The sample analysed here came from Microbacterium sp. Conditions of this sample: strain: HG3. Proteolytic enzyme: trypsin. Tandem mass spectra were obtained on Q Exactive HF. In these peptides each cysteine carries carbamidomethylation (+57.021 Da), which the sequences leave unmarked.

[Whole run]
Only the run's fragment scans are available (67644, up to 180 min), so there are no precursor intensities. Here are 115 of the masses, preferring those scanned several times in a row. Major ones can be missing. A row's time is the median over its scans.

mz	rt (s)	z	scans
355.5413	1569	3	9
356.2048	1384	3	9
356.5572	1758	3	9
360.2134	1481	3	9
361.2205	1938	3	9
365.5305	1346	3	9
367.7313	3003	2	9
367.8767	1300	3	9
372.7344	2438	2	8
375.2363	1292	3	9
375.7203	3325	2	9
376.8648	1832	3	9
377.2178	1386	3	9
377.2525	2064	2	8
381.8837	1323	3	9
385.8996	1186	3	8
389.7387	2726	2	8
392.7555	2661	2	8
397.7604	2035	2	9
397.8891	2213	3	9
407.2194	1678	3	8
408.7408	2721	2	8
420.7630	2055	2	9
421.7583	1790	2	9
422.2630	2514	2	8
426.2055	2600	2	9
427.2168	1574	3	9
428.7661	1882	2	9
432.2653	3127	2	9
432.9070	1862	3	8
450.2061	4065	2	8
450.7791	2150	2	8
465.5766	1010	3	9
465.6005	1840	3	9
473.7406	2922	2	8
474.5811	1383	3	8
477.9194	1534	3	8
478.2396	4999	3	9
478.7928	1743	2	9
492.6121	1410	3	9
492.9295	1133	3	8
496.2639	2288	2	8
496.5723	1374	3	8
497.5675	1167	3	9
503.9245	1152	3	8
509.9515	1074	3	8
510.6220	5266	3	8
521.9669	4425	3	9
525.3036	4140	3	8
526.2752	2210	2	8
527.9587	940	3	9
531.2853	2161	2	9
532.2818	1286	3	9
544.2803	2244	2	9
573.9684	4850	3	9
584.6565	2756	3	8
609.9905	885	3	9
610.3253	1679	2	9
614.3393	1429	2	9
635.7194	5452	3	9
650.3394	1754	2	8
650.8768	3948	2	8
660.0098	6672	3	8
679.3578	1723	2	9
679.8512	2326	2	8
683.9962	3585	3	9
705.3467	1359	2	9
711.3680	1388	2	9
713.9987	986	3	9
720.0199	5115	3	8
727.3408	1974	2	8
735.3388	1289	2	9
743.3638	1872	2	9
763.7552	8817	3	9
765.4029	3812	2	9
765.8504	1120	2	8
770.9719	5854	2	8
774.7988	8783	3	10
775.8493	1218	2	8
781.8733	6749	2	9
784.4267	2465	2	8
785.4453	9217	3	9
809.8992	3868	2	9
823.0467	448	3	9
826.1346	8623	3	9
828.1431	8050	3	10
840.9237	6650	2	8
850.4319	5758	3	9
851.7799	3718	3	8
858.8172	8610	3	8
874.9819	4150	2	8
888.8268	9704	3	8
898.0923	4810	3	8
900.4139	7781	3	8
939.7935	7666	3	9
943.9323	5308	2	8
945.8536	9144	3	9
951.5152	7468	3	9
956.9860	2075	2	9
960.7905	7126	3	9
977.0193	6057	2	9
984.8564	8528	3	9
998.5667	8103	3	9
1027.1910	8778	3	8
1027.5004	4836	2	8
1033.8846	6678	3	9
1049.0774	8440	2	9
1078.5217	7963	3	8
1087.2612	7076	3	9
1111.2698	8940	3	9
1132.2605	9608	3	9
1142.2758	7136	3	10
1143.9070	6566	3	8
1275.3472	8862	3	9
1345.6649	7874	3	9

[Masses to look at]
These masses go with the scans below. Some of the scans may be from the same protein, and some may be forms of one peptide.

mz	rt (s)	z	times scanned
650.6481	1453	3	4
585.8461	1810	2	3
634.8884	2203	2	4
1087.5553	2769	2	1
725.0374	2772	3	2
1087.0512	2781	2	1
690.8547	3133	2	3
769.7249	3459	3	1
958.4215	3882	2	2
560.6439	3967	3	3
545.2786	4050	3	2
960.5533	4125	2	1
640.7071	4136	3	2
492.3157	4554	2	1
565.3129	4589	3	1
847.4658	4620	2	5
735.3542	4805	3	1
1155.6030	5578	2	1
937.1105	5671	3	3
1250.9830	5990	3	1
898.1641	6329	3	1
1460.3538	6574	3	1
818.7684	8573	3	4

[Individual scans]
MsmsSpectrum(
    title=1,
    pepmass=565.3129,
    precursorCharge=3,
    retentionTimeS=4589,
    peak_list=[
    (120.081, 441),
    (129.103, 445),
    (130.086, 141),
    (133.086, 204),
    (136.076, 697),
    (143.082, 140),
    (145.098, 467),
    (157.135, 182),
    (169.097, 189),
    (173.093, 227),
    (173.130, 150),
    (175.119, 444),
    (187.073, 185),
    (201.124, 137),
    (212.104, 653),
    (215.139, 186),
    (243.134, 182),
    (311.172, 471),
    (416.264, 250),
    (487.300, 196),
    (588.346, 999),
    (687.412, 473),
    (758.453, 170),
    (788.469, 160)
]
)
Matched peaks: y5 (588.346), internal PN (212.104), y6 (687.412), internal PNV (311.172), a2 (145.098), y1 (175.119), y3 (416.264), b2 (173.093), y4 (487.300), internal AP (169.097), internal AD (187.073), y7 (758.453), internal VT-CO (173.130), internal VT (201.124)
Peptide candidates:
- TAPNVPAVADAVTALQR (prob. 0.90)

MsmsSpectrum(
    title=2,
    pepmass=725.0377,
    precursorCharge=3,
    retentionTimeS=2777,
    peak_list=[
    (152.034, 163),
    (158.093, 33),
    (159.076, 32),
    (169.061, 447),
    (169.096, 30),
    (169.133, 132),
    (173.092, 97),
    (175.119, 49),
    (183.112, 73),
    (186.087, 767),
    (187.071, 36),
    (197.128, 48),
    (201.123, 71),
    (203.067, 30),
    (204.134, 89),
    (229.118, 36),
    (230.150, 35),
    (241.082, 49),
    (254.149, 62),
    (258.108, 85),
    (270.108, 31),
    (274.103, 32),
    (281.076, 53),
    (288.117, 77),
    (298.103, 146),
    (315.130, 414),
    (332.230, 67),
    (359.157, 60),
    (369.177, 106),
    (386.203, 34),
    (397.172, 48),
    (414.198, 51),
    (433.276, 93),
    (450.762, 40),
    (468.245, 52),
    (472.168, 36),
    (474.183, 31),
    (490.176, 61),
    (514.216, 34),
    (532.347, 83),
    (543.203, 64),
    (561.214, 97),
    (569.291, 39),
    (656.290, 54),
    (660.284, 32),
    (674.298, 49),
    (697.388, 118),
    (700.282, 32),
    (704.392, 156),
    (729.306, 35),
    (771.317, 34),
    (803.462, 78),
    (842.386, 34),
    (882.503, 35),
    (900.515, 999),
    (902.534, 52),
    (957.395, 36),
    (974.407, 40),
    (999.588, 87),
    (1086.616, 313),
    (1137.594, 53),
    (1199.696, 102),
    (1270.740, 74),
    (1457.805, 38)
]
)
Matched peaks: y9 (900.515), b2 (186.087), b2-NH3 (169.061), b3 (315.130), y11 (1086.616), y7 (704.392), b3-NH3 (298.103), internal VP-CO (169.133), internal PVGD (369.177), y12 (1199.696), y4 (433.276), y2 (204.134), y10 (999.588), internal QE (258.108), y5 (532.347), y8 (803.462), internal TGE (288.117), y13 (1270.740), internal IS-H2O (183.112), internal IS (201.123), y3 (332.230), internal PVG (254.149), internal TGEA (359.157), internal PVGDV (468.245), b4 (414.198), internal VP (197.128), b4-NH3 (397.172), y9^2 (450.762), b10 (974.407), internal PVGDVT (569.291), internal GE (187.071), internal EV (229.118), y9-H2O (882.503), internal TK (230.150), a4 (386.203), a2 (158.093), internal TG (159.076), b7-NH3 (700.282), internal DTG (274.103), internal TGE-H2O (270.108), internal SD (203.067)
Peptide candidates:
- GQEVSDTGEAISVPVGDVTKGK (prob. 0.99)

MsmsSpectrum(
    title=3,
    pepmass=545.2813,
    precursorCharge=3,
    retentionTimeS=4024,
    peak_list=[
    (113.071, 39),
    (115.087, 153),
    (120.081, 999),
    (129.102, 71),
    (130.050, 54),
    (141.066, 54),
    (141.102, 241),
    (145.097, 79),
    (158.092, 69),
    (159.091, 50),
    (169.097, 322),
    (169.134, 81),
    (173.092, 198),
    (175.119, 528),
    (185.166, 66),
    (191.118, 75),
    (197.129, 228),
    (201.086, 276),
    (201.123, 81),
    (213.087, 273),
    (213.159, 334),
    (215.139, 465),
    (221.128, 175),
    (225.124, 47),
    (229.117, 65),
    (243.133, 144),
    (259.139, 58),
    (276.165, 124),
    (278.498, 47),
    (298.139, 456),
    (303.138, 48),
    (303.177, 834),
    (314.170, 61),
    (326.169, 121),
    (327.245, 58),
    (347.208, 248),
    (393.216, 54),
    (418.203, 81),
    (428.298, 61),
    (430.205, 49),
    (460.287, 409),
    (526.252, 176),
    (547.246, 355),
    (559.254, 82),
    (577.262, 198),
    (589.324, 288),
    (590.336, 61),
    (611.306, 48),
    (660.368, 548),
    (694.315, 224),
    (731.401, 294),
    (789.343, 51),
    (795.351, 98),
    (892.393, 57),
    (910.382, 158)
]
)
Matched peaks: F immonium (120.081), y6 (660.368), y1 (175.119), y4 (460.287), y7 (731.401), y5 (589.324), y3 (347.208), b5 (577.262), y2 (276.165), internal PDL (326.169), b5-H2O (559.254), a2 (191.118), y1-NH3 (158.092), internal AEL (314.170), y2-NH3 (259.139), b7 (789.343), b4-H2O (430.205)
Peptide candidates:
- FAQTEPDLAAELATR isolated at M+1 (prob. 0.99)

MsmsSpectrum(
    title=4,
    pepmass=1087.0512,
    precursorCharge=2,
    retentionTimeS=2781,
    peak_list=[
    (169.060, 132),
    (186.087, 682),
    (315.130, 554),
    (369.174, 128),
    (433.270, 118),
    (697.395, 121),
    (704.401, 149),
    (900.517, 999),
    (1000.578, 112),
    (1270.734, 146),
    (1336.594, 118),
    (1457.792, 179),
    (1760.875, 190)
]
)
The same neutral mass as scan 2, at another charge and at about the same time. The peaks in common include that scan's b2, b3, y4, y7, y9 and y13.
Matched peaks: y9 (900.517), b2 (186.087), b3 (315.130), y7 (704.401), y13 (1270.734), b2-NH3 (169.060), internal PVGD (369.174), y4 (433.270)
Peptide candidates:
- GQEVSDTGEAISVPVGDVTKGK (prob. 0.90)

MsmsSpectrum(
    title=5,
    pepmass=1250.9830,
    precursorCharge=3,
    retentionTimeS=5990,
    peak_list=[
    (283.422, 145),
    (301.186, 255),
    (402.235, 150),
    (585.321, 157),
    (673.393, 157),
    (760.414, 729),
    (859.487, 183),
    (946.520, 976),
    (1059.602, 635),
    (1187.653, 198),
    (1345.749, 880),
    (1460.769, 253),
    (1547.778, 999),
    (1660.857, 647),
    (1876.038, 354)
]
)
Matched peaks: y16 (1547.778), y10 (946.520), y14 (1345.749), y8 (760.414), y17 (1660.857), y11 (1059.602), y3 (301.186), y15 (1460.769), y12 (1187.653), y9 (859.487), y7 (673.393), b5 (585.321), y4 (402.235)
Peptide candidates:
- LLKDDVSDEYRN(deam)VITLSGALSDGTQLSVSGTLTGPK (prob. 0.50)
- LLKDDVSDEYRNVITLSGALSDGTQLSVSGTLTGPK isolated at M+1 (prob. 0.25)
- LLKDDVSDEYRNVITLSGALSDGTQ(deam)LSVSGTLTGPK (prob. 0.10)
Deamidation and a 13C precursor both add about 1 Da.

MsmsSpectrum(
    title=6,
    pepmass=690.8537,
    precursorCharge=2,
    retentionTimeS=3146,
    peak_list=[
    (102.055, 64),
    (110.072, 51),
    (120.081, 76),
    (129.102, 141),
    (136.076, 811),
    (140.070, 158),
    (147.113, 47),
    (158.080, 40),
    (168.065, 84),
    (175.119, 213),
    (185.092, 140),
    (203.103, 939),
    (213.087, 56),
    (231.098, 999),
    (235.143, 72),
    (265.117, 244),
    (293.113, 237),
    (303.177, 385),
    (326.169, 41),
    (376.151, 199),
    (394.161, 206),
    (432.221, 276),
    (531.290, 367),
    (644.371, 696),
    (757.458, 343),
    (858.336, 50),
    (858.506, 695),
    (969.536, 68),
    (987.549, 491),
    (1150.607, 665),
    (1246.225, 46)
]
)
Matched peaks: b2 (231.098), a2 (203.103), Y immonium (136.076), y5 (644.371), y7 (858.506), y9 (1150.607), y8 (987.549), y2 (303.177), y4 (531.290), y6 (757.458), y3 (432.221), internal EY-CO (265.117), internal EY (293.113), y1 (175.119), b3 (394.161), b3-H2O (376.151), y8-H2O (969.536), E immonium (102.055), b2-H2O (213.087)
Peptide candidates:
- TEYETILVEQR (prob. 0.99)
Protein: Probable enoyl-CoA hydratase echA8 (MLI01_22990, A0A4Y4BAR3, Microbacterium maritypicum)

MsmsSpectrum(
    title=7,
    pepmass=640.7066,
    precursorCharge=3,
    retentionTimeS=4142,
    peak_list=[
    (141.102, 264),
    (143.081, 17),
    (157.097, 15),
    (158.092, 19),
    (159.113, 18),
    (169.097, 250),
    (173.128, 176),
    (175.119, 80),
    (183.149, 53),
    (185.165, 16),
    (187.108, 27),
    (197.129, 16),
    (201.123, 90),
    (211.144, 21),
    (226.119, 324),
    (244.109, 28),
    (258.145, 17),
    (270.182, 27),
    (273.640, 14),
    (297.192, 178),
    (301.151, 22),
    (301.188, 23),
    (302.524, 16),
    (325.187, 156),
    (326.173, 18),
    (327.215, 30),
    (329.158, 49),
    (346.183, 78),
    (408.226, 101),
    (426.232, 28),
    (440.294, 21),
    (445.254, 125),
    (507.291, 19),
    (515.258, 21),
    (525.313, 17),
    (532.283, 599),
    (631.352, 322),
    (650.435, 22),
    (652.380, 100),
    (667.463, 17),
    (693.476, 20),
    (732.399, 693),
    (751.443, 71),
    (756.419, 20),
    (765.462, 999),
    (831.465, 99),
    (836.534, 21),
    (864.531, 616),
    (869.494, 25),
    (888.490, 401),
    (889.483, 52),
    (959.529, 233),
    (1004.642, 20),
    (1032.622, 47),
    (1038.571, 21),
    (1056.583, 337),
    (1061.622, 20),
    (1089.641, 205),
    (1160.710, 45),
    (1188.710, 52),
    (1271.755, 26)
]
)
Matched peaks: b7 (765.462), y7 (732.399), b8 (864.531), y5 (532.283), y9 (888.490), y11 (1056.583), internal PAG (226.119), y6 (631.352), internal PA-CO (141.102), internal PA (169.097), y10 (959.529), b11 (1089.641), internal VT-CO (173.128), internal VPAG (325.187), y4 (445.254), y8 (831.465), internal VT (201.123), y1 (175.119), y3 (346.183), internal LP-CO (183.149), b12 (1188.710), y3-NH3 (329.158), b10 (1032.622), a12 (1160.710), b3 (327.215), internal PAGVT (426.232), internal VS (187.108), b13-H2O (1271.755), internal SVN (301.151), b6 (650.435), internal LP (211.144), y11-H2O (1038.571), y5-NH3 (515.258), a8 (836.534), b4 (440.294), y1-NH3 (158.092), internal VS-CO (159.113), internal PID (326.173), internal GVT (258.145), internal VP (197.129), internal GV (157.097)
Peptide candidates:
- IGRLPIDVPAGVTVSVNGR (prob. 0.99)

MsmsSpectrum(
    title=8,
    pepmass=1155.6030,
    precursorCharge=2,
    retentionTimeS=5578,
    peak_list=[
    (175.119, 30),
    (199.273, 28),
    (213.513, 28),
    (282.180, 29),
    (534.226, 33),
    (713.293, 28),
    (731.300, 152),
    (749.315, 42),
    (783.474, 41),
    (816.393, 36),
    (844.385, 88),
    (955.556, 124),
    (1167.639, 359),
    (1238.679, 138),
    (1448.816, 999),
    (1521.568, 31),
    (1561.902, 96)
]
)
Matched peaks: y14 (1448.816), y11 (1167.639), b8-H2O (731.300), y12 (1238.679), y9 (955.556), y15 (1561.902), b9-H2O (844.385), b8 (749.315), y7 (783.474), b5 (534.226), y1 (175.119), internal PLA (282.180)
Peptide candidates:
- AFEDAGGTIPLAPDATPALVEVR (prob. 0.90)

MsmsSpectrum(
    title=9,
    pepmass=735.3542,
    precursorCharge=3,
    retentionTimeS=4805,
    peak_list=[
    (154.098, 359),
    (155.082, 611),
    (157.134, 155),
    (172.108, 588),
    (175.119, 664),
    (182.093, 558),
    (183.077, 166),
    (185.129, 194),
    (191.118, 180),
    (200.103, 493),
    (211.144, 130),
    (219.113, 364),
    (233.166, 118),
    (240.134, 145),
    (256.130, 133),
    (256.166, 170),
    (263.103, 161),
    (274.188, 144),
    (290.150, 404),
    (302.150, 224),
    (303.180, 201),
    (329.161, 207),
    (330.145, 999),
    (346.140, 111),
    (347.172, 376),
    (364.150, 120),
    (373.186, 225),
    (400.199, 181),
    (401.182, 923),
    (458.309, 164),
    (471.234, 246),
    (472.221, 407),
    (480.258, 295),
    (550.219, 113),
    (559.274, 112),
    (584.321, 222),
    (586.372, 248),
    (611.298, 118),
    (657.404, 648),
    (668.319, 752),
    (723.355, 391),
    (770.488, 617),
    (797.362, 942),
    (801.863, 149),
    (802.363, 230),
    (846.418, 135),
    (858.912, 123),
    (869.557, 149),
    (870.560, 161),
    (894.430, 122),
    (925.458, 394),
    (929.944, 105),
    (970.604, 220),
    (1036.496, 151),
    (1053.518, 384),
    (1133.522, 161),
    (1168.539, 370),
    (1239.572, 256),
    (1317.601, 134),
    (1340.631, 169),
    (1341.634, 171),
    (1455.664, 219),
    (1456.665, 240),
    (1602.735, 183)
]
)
Matched peaks: b3-NH3 (330.145), y7 (797.362), b4-NH3 (401.182), y6 (668.319), y1 (175.119), a2 (172.108), b2-H2O (182.093), b2 (200.103), b5-NH3 (472.221), internal AFA (290.150), y8 (925.458), y9 (1053.518), b3 (347.172), y10 (1168.539), internal AF (219.113), y4 (480.258), y11 (1239.572), b5-H2O (471.234), y13 13C (1456.665), b6-H2O (584.321), y13 (1455.664), b3-H2O (329.161), internal AL (185.129), y14 (1602.735), b4-H2O (400.199), internal AF-CO (191.118), y12 13C (1341.634), internal AAL (256.166), y12 (1340.631), b2-NH3 (183.077), b11-H2O (1133.522), internal FD (263.103), internal AL-CO (157.134), y14^2 (801.863), b8-H2O (846.418), internal FDT (364.150), y5 (611.298), internal FDT-H2O (346.140)
Peptide candidates:
- QAFAALFDTADQKEGMSAFR (prob. 0.98)
Protein: Probable enoyl-CoA hydratase echA8 (MLI01_22990, A0A4Y4BAR3, Microbacterium maritypicum)
Probable second peptide in the scan: KTDDVAGDGTTTATVLAQALVR (3+, m/z 735.06): y2 (274.188), y4 (458.309), b5 (559.274), y5 (586.372), y6 (657.404), y7 (770.488), b8 (802.363), y8 (869.557), y9 (970.604)

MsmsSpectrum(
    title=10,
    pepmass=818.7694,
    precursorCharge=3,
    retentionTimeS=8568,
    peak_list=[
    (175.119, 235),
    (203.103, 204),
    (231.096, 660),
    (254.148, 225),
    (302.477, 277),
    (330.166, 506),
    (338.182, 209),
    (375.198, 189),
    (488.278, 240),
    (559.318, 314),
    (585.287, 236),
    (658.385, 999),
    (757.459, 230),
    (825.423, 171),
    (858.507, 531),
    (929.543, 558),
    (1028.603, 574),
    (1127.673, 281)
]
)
Matched peaks: y6 (658.385), b2 (231.096), y10 (1028.603), y9 (929.543), y8 (858.507), b3 (330.166), y5 (559.318), y11 (1127.673), y4 (488.278), b6-H2O (585.287), y1 (175.119), y7 (757.459), a2 (203.103), y3 (375.198)
Peptide candidates:
- TEVATTPAAEGPMAVVATVVALAER (prob. 0.99)

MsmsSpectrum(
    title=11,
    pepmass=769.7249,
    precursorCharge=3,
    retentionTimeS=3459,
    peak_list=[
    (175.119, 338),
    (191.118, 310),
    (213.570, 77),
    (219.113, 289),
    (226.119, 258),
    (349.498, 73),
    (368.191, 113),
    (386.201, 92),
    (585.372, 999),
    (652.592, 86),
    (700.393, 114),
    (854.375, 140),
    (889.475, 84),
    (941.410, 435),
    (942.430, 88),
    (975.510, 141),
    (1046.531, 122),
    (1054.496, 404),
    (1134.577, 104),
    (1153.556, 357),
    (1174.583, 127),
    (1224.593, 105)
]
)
Matched peaks: y5 (585.372), y1 (175.119), a2 (191.118), b2 (219.113), y9 (975.510), b12 (1174.583), y6 (700.393)
Peptide candidates:
- FATDAGLRGDAVSASSTDPLTVR (prob. 0.90)

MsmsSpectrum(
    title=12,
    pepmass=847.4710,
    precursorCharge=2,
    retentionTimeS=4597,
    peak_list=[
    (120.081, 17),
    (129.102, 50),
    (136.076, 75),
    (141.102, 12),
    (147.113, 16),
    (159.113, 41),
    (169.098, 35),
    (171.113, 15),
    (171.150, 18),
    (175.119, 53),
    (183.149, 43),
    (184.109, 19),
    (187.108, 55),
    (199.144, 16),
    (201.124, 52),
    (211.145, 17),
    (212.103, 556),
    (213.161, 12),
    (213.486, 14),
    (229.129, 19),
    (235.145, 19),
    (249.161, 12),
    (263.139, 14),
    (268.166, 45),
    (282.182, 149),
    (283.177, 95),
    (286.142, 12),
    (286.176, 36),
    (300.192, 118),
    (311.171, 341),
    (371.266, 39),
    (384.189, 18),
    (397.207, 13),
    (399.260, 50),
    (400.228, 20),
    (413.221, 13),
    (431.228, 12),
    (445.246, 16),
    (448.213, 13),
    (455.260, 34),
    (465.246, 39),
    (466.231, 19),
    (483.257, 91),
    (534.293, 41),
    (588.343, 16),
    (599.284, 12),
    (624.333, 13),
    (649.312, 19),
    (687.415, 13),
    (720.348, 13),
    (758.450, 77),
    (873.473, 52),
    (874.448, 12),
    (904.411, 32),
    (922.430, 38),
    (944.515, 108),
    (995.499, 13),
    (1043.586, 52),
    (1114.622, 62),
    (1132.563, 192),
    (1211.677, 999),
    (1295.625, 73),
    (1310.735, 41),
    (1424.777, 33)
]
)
The same neutral mass as scan 1, at another charge and at about the same time. The peaks in common include scan 1's y1, y5, y6 and y7.
Matched peaks: y12 (1211.677), internal PNV (311.171), y9 (944.515), b5 (483.257), y7 (758.450), y11 (1114.622), y1 (175.119), y10 (1043.586), y8 (873.473), internal VPA (268.166), y13 (1310.735), b5-H2O (465.246), internal TAL (286.176), a5 (455.260), y14 (1424.777), b5-NH3 (466.231), b4 (384.189), y5 (588.343), y6 (687.415), internal VAD (286.142)
Peptide candidates:
- TAPNVPAVADAVTALQR (prob. 0.90)

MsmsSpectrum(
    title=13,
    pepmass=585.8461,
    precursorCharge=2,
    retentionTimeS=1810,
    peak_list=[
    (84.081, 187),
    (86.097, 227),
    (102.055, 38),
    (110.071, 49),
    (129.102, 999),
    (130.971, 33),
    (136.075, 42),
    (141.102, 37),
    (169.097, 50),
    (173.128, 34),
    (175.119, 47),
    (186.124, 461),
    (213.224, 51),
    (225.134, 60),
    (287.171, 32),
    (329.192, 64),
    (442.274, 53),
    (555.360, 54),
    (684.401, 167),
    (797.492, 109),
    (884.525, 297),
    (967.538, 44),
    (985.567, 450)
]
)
Matched peaks: b2 (186.124), y9 (985.567), y8 (884.525), L/I immonium (86.097), K-NH3 immonium (84.081), y6 (684.401), y7 (797.492), y3 (329.192), y5 (555.360), y4 (442.274), b2-NH3 (169.097), y1 (175.119), E immonium (102.055), b3 (287.171)
Peptide candidates:
- GKTSIELLGPR (prob. 0.99)

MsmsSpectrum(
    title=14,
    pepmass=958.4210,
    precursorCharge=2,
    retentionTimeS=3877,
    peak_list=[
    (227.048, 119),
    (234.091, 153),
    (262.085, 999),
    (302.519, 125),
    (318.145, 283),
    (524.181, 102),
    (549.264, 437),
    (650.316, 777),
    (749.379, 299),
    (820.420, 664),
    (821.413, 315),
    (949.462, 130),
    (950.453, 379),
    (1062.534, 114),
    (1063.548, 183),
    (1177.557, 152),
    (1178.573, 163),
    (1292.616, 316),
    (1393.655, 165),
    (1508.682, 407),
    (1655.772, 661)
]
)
Matched peaks: b2 (262.085), y6 (650.316), y8 (820.420), y5 (549.264), y7 (749.379), a2 (234.091), y11 (1177.557), y9 (949.462), y10 (1062.534), b4 (524.181)
Peptide candidates:
- TCFDTNDLEAVTGTERS (prob. 0.99)

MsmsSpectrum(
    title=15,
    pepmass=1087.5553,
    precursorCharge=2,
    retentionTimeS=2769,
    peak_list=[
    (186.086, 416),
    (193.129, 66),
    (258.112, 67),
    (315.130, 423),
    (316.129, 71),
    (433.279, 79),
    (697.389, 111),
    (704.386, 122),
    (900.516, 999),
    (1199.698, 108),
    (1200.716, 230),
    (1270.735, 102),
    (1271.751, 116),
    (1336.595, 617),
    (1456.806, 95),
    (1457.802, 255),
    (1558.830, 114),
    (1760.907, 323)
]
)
Matched peaks: y9 (900.516), b3 (315.130), b2 (186.086), y15 13C (1457.802), y7 (704.386), y12 (1199.698), y13 (1270.735), y15 (1456.806), y4 (433.279)
Peptide candidates:
- GQEVSDTGEAISVPVGDVTKGK isolated at M+1 (prob. 0.90)

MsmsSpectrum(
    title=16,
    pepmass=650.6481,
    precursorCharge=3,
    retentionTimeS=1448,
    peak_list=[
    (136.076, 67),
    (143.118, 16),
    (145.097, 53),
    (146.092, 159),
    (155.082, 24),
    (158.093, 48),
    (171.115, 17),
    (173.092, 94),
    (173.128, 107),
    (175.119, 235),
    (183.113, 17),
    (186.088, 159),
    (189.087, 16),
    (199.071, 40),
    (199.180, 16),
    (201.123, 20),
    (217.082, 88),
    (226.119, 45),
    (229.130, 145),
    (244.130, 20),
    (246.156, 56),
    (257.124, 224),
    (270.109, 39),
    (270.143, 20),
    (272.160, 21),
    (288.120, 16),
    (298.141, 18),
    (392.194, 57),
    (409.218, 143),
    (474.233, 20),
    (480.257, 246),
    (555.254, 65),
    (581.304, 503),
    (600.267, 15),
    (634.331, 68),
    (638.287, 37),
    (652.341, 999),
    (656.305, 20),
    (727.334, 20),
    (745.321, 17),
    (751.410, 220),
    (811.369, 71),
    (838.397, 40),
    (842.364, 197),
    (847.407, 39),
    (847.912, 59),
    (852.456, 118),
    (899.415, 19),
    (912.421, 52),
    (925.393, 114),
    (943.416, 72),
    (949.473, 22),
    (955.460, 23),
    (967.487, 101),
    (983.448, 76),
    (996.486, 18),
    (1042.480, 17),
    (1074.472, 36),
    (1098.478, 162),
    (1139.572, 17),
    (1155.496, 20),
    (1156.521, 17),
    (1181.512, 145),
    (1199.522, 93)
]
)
Matched peaks: y6 (652.341), y5 (581.304), y4 (480.257), y1 (175.119), b3 (257.124), y7 (751.410), b11 (1098.478), internal GQ (186.088), a3 (229.130), b12-H2O (1181.512), y3 (409.218), y8 (852.456), internal TV-CO (173.128), y9 (967.487), internal TA (173.092), b12 (1199.522), internal DT (217.082), b10 (983.448), b8 (811.369), y6-H2O (634.331), Y immonium (136.076), internal PGRED (555.254), y16^2 13C (847.912), y3-NH3 (392.194), y2 (246.156), internal TA-CO (145.097), b9 (912.421), y1-NH3 (158.093), internal QP (226.119), internal DT-H2O (199.071), y16-H2O^2 (838.397), internal DTA-H2O (270.109), y16^2 (847.407), internal PG (155.082), a10 (955.460), y9-H2O (949.473), internal TVA (272.160), b15-NH3^2 (727.334), internal ATA (244.130), internal TV (201.123), internal TV-H2O (183.113), y11 (1139.572), internal VA (171.115), internal DT-CO (189.087), internal VA-CO (143.118), internal DTA (288.120), b12^2 (600.267)
Peptide candidates:
- AGQPGREDTADTVATAYAR (prob. 0.99)

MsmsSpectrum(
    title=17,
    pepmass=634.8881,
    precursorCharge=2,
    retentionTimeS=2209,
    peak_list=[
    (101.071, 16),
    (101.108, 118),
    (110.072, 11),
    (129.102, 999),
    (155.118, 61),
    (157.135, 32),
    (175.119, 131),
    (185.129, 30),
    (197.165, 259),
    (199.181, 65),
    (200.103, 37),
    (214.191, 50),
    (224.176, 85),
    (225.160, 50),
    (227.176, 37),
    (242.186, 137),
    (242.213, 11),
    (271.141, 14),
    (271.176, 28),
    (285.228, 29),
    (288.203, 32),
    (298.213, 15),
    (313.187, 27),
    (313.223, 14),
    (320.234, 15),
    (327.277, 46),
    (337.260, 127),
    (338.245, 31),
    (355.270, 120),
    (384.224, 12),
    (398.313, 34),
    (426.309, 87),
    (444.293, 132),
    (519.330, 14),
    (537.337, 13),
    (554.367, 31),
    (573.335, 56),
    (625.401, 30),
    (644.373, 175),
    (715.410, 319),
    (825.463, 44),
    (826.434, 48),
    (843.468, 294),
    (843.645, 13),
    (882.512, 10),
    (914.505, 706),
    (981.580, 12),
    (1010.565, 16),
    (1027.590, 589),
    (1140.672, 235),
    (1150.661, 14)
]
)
Matched peaks: y9 (914.505), y10 (1027.590), y7 (715.410), y8 (843.468), y11 (1140.672), y6 (644.373), b2 (242.186), y4 (444.293), y1 (175.119), b3-H2O (337.260), b3 (355.270), a1 (101.108), b4 (426.309), b2-H2O (224.176), internal LI-CO (199.181), y5 (573.335), b2-NH3 (225.160), a2 (214.191), y8-NH3 (826.434), a3 (327.277), y8-H2O (825.463), internal LI (227.176), internal AQ (200.103), a4 (398.313), internal IA-CO (157.135), y2 (288.203), b5 (554.367), b3-NH3 (338.245), b6 (625.401), internal IA (185.129), y2-NH3 (271.176), internal IAQ (313.187), Q immonium (101.071), y10-NH3 (1010.565), internal LIA (298.213), internal AQA (271.141), b5-NH3 (537.337), b10 (981.580), internal IAQA (384.224), b9 (882.512)
Peptide candidates:
- KLIAQAAEGVLR (prob. 0.99)

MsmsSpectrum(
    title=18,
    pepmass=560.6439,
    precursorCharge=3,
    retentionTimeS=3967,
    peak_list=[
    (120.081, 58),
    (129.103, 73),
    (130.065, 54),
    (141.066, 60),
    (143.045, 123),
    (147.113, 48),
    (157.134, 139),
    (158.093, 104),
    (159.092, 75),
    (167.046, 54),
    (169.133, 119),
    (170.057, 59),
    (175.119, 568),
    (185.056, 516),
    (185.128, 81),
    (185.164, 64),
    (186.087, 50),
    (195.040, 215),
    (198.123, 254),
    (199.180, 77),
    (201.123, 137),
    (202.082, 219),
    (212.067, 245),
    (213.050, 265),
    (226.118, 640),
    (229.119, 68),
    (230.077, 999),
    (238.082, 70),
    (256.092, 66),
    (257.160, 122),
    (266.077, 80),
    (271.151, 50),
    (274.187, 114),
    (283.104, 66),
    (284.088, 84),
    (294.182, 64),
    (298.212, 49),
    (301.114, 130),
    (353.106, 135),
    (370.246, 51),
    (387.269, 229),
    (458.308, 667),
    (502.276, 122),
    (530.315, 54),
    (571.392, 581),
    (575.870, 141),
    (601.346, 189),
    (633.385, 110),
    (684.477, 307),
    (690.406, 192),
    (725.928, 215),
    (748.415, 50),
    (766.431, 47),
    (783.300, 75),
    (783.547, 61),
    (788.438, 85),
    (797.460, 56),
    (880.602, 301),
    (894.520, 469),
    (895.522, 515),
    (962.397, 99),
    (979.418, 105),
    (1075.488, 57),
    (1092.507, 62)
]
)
Matched peaks: b2 (230.077), y4 (458.308), y5 (571.392), y1 (175.119), y6 (684.477), y8 (880.602), b2-NH3 (213.050), b2-H2O (212.067), y3 (387.269), a2 (202.082), y13^2 (725.928), y12^2 (690.406), y10^2 (575.870), internal LA-CO (157.134), b3 (301.114), y2-NH3 (257.160), y2 (274.187), y11^2 (633.385), b9-NH3 (979.418), y1-NH3 (158.093), b3-NH3 (284.088), internal LA (185.128), b7-NH3 (783.300), b3-H2O (283.104), b10-NH3 (1092.507), y7 (783.547), y3-NH3 (370.246), internal NR (271.151), internal NA (186.087), internal LLA (298.212)
Peptide candidates:
- DNANDNRPVLLAIVR (prob. 0.99)

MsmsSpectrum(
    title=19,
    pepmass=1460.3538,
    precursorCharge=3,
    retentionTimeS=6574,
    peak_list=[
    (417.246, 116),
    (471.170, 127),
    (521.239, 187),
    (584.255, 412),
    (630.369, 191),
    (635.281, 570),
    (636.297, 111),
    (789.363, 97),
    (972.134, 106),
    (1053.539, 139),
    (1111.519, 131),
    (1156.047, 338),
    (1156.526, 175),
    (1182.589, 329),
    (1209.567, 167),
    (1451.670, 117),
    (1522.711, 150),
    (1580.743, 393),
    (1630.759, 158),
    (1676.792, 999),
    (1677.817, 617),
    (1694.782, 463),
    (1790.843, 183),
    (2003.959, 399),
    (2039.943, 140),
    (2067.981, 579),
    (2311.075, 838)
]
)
Matched peaks: y14 (1676.792), y19 (2311.075), b18 (2067.981), b15 (1694.782), b5 (584.255), b14 (1580.743), y19^2 (1156.047), y9 (1182.589), internal PPYY (521.239), y15 (1790.843), b11 (1209.567), y12 (1522.711), y8 (1053.539), b4 (471.170), b13 (1451.670), y3 (417.246)
Peptide candidates:
- DAM(ox)HIPITDAQLEENPYLPPYYNPGPQDETIQYMLER isolated at M+1 (prob. 0.90)

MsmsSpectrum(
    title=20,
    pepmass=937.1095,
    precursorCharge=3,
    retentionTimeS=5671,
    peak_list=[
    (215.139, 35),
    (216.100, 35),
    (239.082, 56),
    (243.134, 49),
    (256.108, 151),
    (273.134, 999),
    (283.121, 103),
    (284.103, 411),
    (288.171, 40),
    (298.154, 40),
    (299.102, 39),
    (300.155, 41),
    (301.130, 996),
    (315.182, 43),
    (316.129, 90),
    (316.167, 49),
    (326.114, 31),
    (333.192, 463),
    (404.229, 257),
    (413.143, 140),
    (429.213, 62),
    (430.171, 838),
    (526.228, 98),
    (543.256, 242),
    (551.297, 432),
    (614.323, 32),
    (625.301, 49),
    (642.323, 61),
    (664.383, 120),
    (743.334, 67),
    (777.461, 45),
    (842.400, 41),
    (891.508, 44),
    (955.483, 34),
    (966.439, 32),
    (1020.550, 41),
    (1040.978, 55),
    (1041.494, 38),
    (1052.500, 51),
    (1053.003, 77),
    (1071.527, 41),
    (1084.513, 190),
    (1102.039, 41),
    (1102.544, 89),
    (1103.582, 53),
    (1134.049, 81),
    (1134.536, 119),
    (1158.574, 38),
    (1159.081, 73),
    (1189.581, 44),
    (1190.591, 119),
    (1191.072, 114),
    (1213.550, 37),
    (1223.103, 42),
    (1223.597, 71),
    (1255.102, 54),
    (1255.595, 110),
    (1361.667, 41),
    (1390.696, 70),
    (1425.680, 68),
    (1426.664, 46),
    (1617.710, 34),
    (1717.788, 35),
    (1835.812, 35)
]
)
Matched peaks: a2 (273.134), b2 (301.130), b3 (430.171), y2 (333.192), y4 (551.297), b2-NH3 (284.103), y3 (404.229), b4 (543.256), y18^2 (1084.513), b3-NH3 (413.143), y5 (664.383), y20^2 (1190.591), y21^2 13C (1255.595), b2-H2O (283.121), b4-NH3 (526.228), internal WE (316.129), y19-CH4SO^2 13C (1102.544), y19^2 (1134.049), y18-CH4SO^2 13C (1053.003), y20-CH4SO^2 13C (1159.081), y21-CH4SO^2 13C (1223.597), y11 (1425.680), internal WEL (429.213), b5 (642.323), y17^2 (1040.978), y21^2 (1255.102), y9-CH4SO (1103.582), y18-CH4SO^2 (1052.500), b5-NH3 (625.301), y2-NH3 (316.167), internal EL (243.134), y6 (777.461), y7 (891.508), y2-H2O (315.182), y21-CH4SO^2 (1223.103), y19-CH4SO^2 (1102.039), b9 (1071.527), y11-CH4SO (1361.667), y8 (1020.550), y20-CH4SO^2 (1158.574), internal EL-CO (215.139)
Peptide candidates:
- NWELVSGERPTDEEM(ox)ENLIFAWK (prob. 0.99)

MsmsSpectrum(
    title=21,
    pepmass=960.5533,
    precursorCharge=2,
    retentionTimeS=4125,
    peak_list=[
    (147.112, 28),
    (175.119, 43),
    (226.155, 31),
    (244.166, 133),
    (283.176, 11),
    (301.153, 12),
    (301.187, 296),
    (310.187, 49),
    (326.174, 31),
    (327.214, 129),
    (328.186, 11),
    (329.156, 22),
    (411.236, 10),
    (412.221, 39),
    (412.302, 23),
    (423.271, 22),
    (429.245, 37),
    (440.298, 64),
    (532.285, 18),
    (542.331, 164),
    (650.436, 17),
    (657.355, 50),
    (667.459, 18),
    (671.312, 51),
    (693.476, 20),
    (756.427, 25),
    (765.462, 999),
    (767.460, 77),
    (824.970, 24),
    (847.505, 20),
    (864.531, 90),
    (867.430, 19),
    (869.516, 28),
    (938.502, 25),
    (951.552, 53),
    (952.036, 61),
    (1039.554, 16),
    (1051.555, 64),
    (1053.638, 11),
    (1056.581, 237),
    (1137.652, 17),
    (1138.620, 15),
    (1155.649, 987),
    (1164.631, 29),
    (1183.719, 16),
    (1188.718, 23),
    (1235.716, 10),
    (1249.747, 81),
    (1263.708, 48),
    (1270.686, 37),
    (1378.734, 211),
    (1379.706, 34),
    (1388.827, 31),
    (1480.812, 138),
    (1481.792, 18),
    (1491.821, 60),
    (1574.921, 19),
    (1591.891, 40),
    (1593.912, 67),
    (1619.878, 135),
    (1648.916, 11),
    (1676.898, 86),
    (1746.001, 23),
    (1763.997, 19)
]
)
The same neutral mass as scan 7, in a different charge state and at about the same time. The peaks in common include scan 7's b4, b6, b7, b8, b12, y1, y5 and y11.
Matched peaks: b7 (765.462), y12 (1155.649), y11 (1056.581), y15 (1480.812), b3 (327.214), b8 (864.531), b4 (440.298), precursor-NH3^2 (952.036), precursor-H2O^2 (951.552), b3-NH3 (310.187), y1 (175.119), y13 (1270.686), b14 (1388.827), internal PID (326.174), b18 (1746.001), b12 (1188.718), a4 (412.302), y3-NH3 (329.156), b4-NH3 (423.271), b8-NH3 (847.505), b16 (1574.921), y5 (532.285), b6 (650.436), y11-NH3 (1039.554), y12-NH3 (1138.620), internal SVN (301.153), internal IDV (328.186)
Peptide candidates:
- IGRLPIDVPAGVTVSVNGR (prob. 0.99)
Probable second peptide in the scan: AAEDAGRPVAILVDLQGPK (2+, m/z 960.53): y1 (147.112), y2 (244.166), y3 (301.187), y4 (429.245), y5 (542.331), y6 (657.355), b7 (671.312), y7 (756.427), b9 (867.430), y8 (869.516), b11 (1051.555), y10 (1053.638), b12 (1164.631), y12 (1249.747), b13 (1263.708), b14 (1378.734), b15 (1491.821), b16 (1619.878), b17 (1676.898)

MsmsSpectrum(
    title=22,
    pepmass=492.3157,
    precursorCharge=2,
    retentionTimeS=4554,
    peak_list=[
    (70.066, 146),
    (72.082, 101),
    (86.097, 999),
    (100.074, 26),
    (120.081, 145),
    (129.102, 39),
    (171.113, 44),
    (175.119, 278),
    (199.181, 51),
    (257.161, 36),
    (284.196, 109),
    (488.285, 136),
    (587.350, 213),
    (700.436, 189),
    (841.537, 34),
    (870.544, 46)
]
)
Matched peaks: L/I immonium (86.097), y1 (175.119), y5 (587.350), y6 (700.436), y4 (488.285), b3 (284.196), V immonium (72.082), y8 (870.544), b2 (171.113)
Peptide candidates:
- LGILVALER (prob. 0.98)

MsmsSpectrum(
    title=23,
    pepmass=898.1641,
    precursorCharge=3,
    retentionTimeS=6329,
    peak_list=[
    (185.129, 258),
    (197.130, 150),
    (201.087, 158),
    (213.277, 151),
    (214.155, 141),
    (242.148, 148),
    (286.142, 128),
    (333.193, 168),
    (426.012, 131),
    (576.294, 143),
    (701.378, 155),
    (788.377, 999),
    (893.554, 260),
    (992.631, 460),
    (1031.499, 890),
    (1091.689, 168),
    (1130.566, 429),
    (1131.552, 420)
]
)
Matched peaks: none made
Peptide candidates: none found
Seems to contain ions of: ALLGTRPAIVVDAANVVGSVPDGWWK (3+, m/z 897.83): b2 (185.129), y2 (333.193), y4 (576.294), y6 (788.377), b9 (893.554), b10 (992.631), y9 (1031.499), b11 (1091.689), y10 (1130.566)

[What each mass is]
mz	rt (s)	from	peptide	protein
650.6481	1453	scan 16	AGQPGREDTADTVATAYAR	-
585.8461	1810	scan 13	GKTSIELLGPR	-
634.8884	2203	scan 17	KLIAQAAEGVLR	-
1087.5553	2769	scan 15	GQEVSDTGEAISVPVGDVTKGK isolated at M+1	-
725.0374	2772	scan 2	GQEVSDTGEAISVPVGDVTKGK	-
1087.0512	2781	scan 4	GQEVSDTGEAISVPVGDVTKGK	-
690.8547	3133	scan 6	TEYETILVEQR	Probable enoyl-CoA hydratase echA8 (A0A4Y4BAR3)
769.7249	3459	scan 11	FATDAGLRGDAVSASSTDPLTVR	-
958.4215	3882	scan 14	TCFDTNDLEAVTGTERS	-
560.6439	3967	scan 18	DNANDNRPVLLAIVR	-
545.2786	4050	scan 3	FAQTEPDLAAELATR isolated at M+1	-
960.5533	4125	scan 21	IGRLPIDVPAGVTVSVNGR	-
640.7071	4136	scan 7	IGRLPIDVPAGVTVSVNGR	-
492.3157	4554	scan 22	LGILVALER	-
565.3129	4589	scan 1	TAPNVPAVADAVTALQR	-
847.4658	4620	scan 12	TAPNVPAVADAVTALQR	-
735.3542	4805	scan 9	QAFAALFDTADQKEGMSAFR	Probable enoyl-CoA hydratase echA8 (A0A4Y4BAR3)
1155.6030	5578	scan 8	AFEDAGGTIPLAPDATPALVEVR	-
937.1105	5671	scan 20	NWELVSGERPTDEEM(ox)ENLIFAWK	-
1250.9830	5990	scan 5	LLKDDVSDEYRN(deam)VITLSGALSDGTQLSVSGTLTGPK (uncertain)	-
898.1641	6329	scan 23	unlabelled	-
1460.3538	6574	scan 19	DAM(ox)HIPITDAQLEENPYLPPYYNPGPQDETIQYMLER isolated at M+1	-
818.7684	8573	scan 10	TEVATTPAAEGPMAVVATVVALAER	-

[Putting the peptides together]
- Scans 6 and 9: 2 peptides of Probable enoyl-CoA hydratase echA8 (MLI01_22990, A0A4Y4BAR3, Microbacterium maritypicum). These scans cover residues 2-12 and 229-248 of its 258 residues.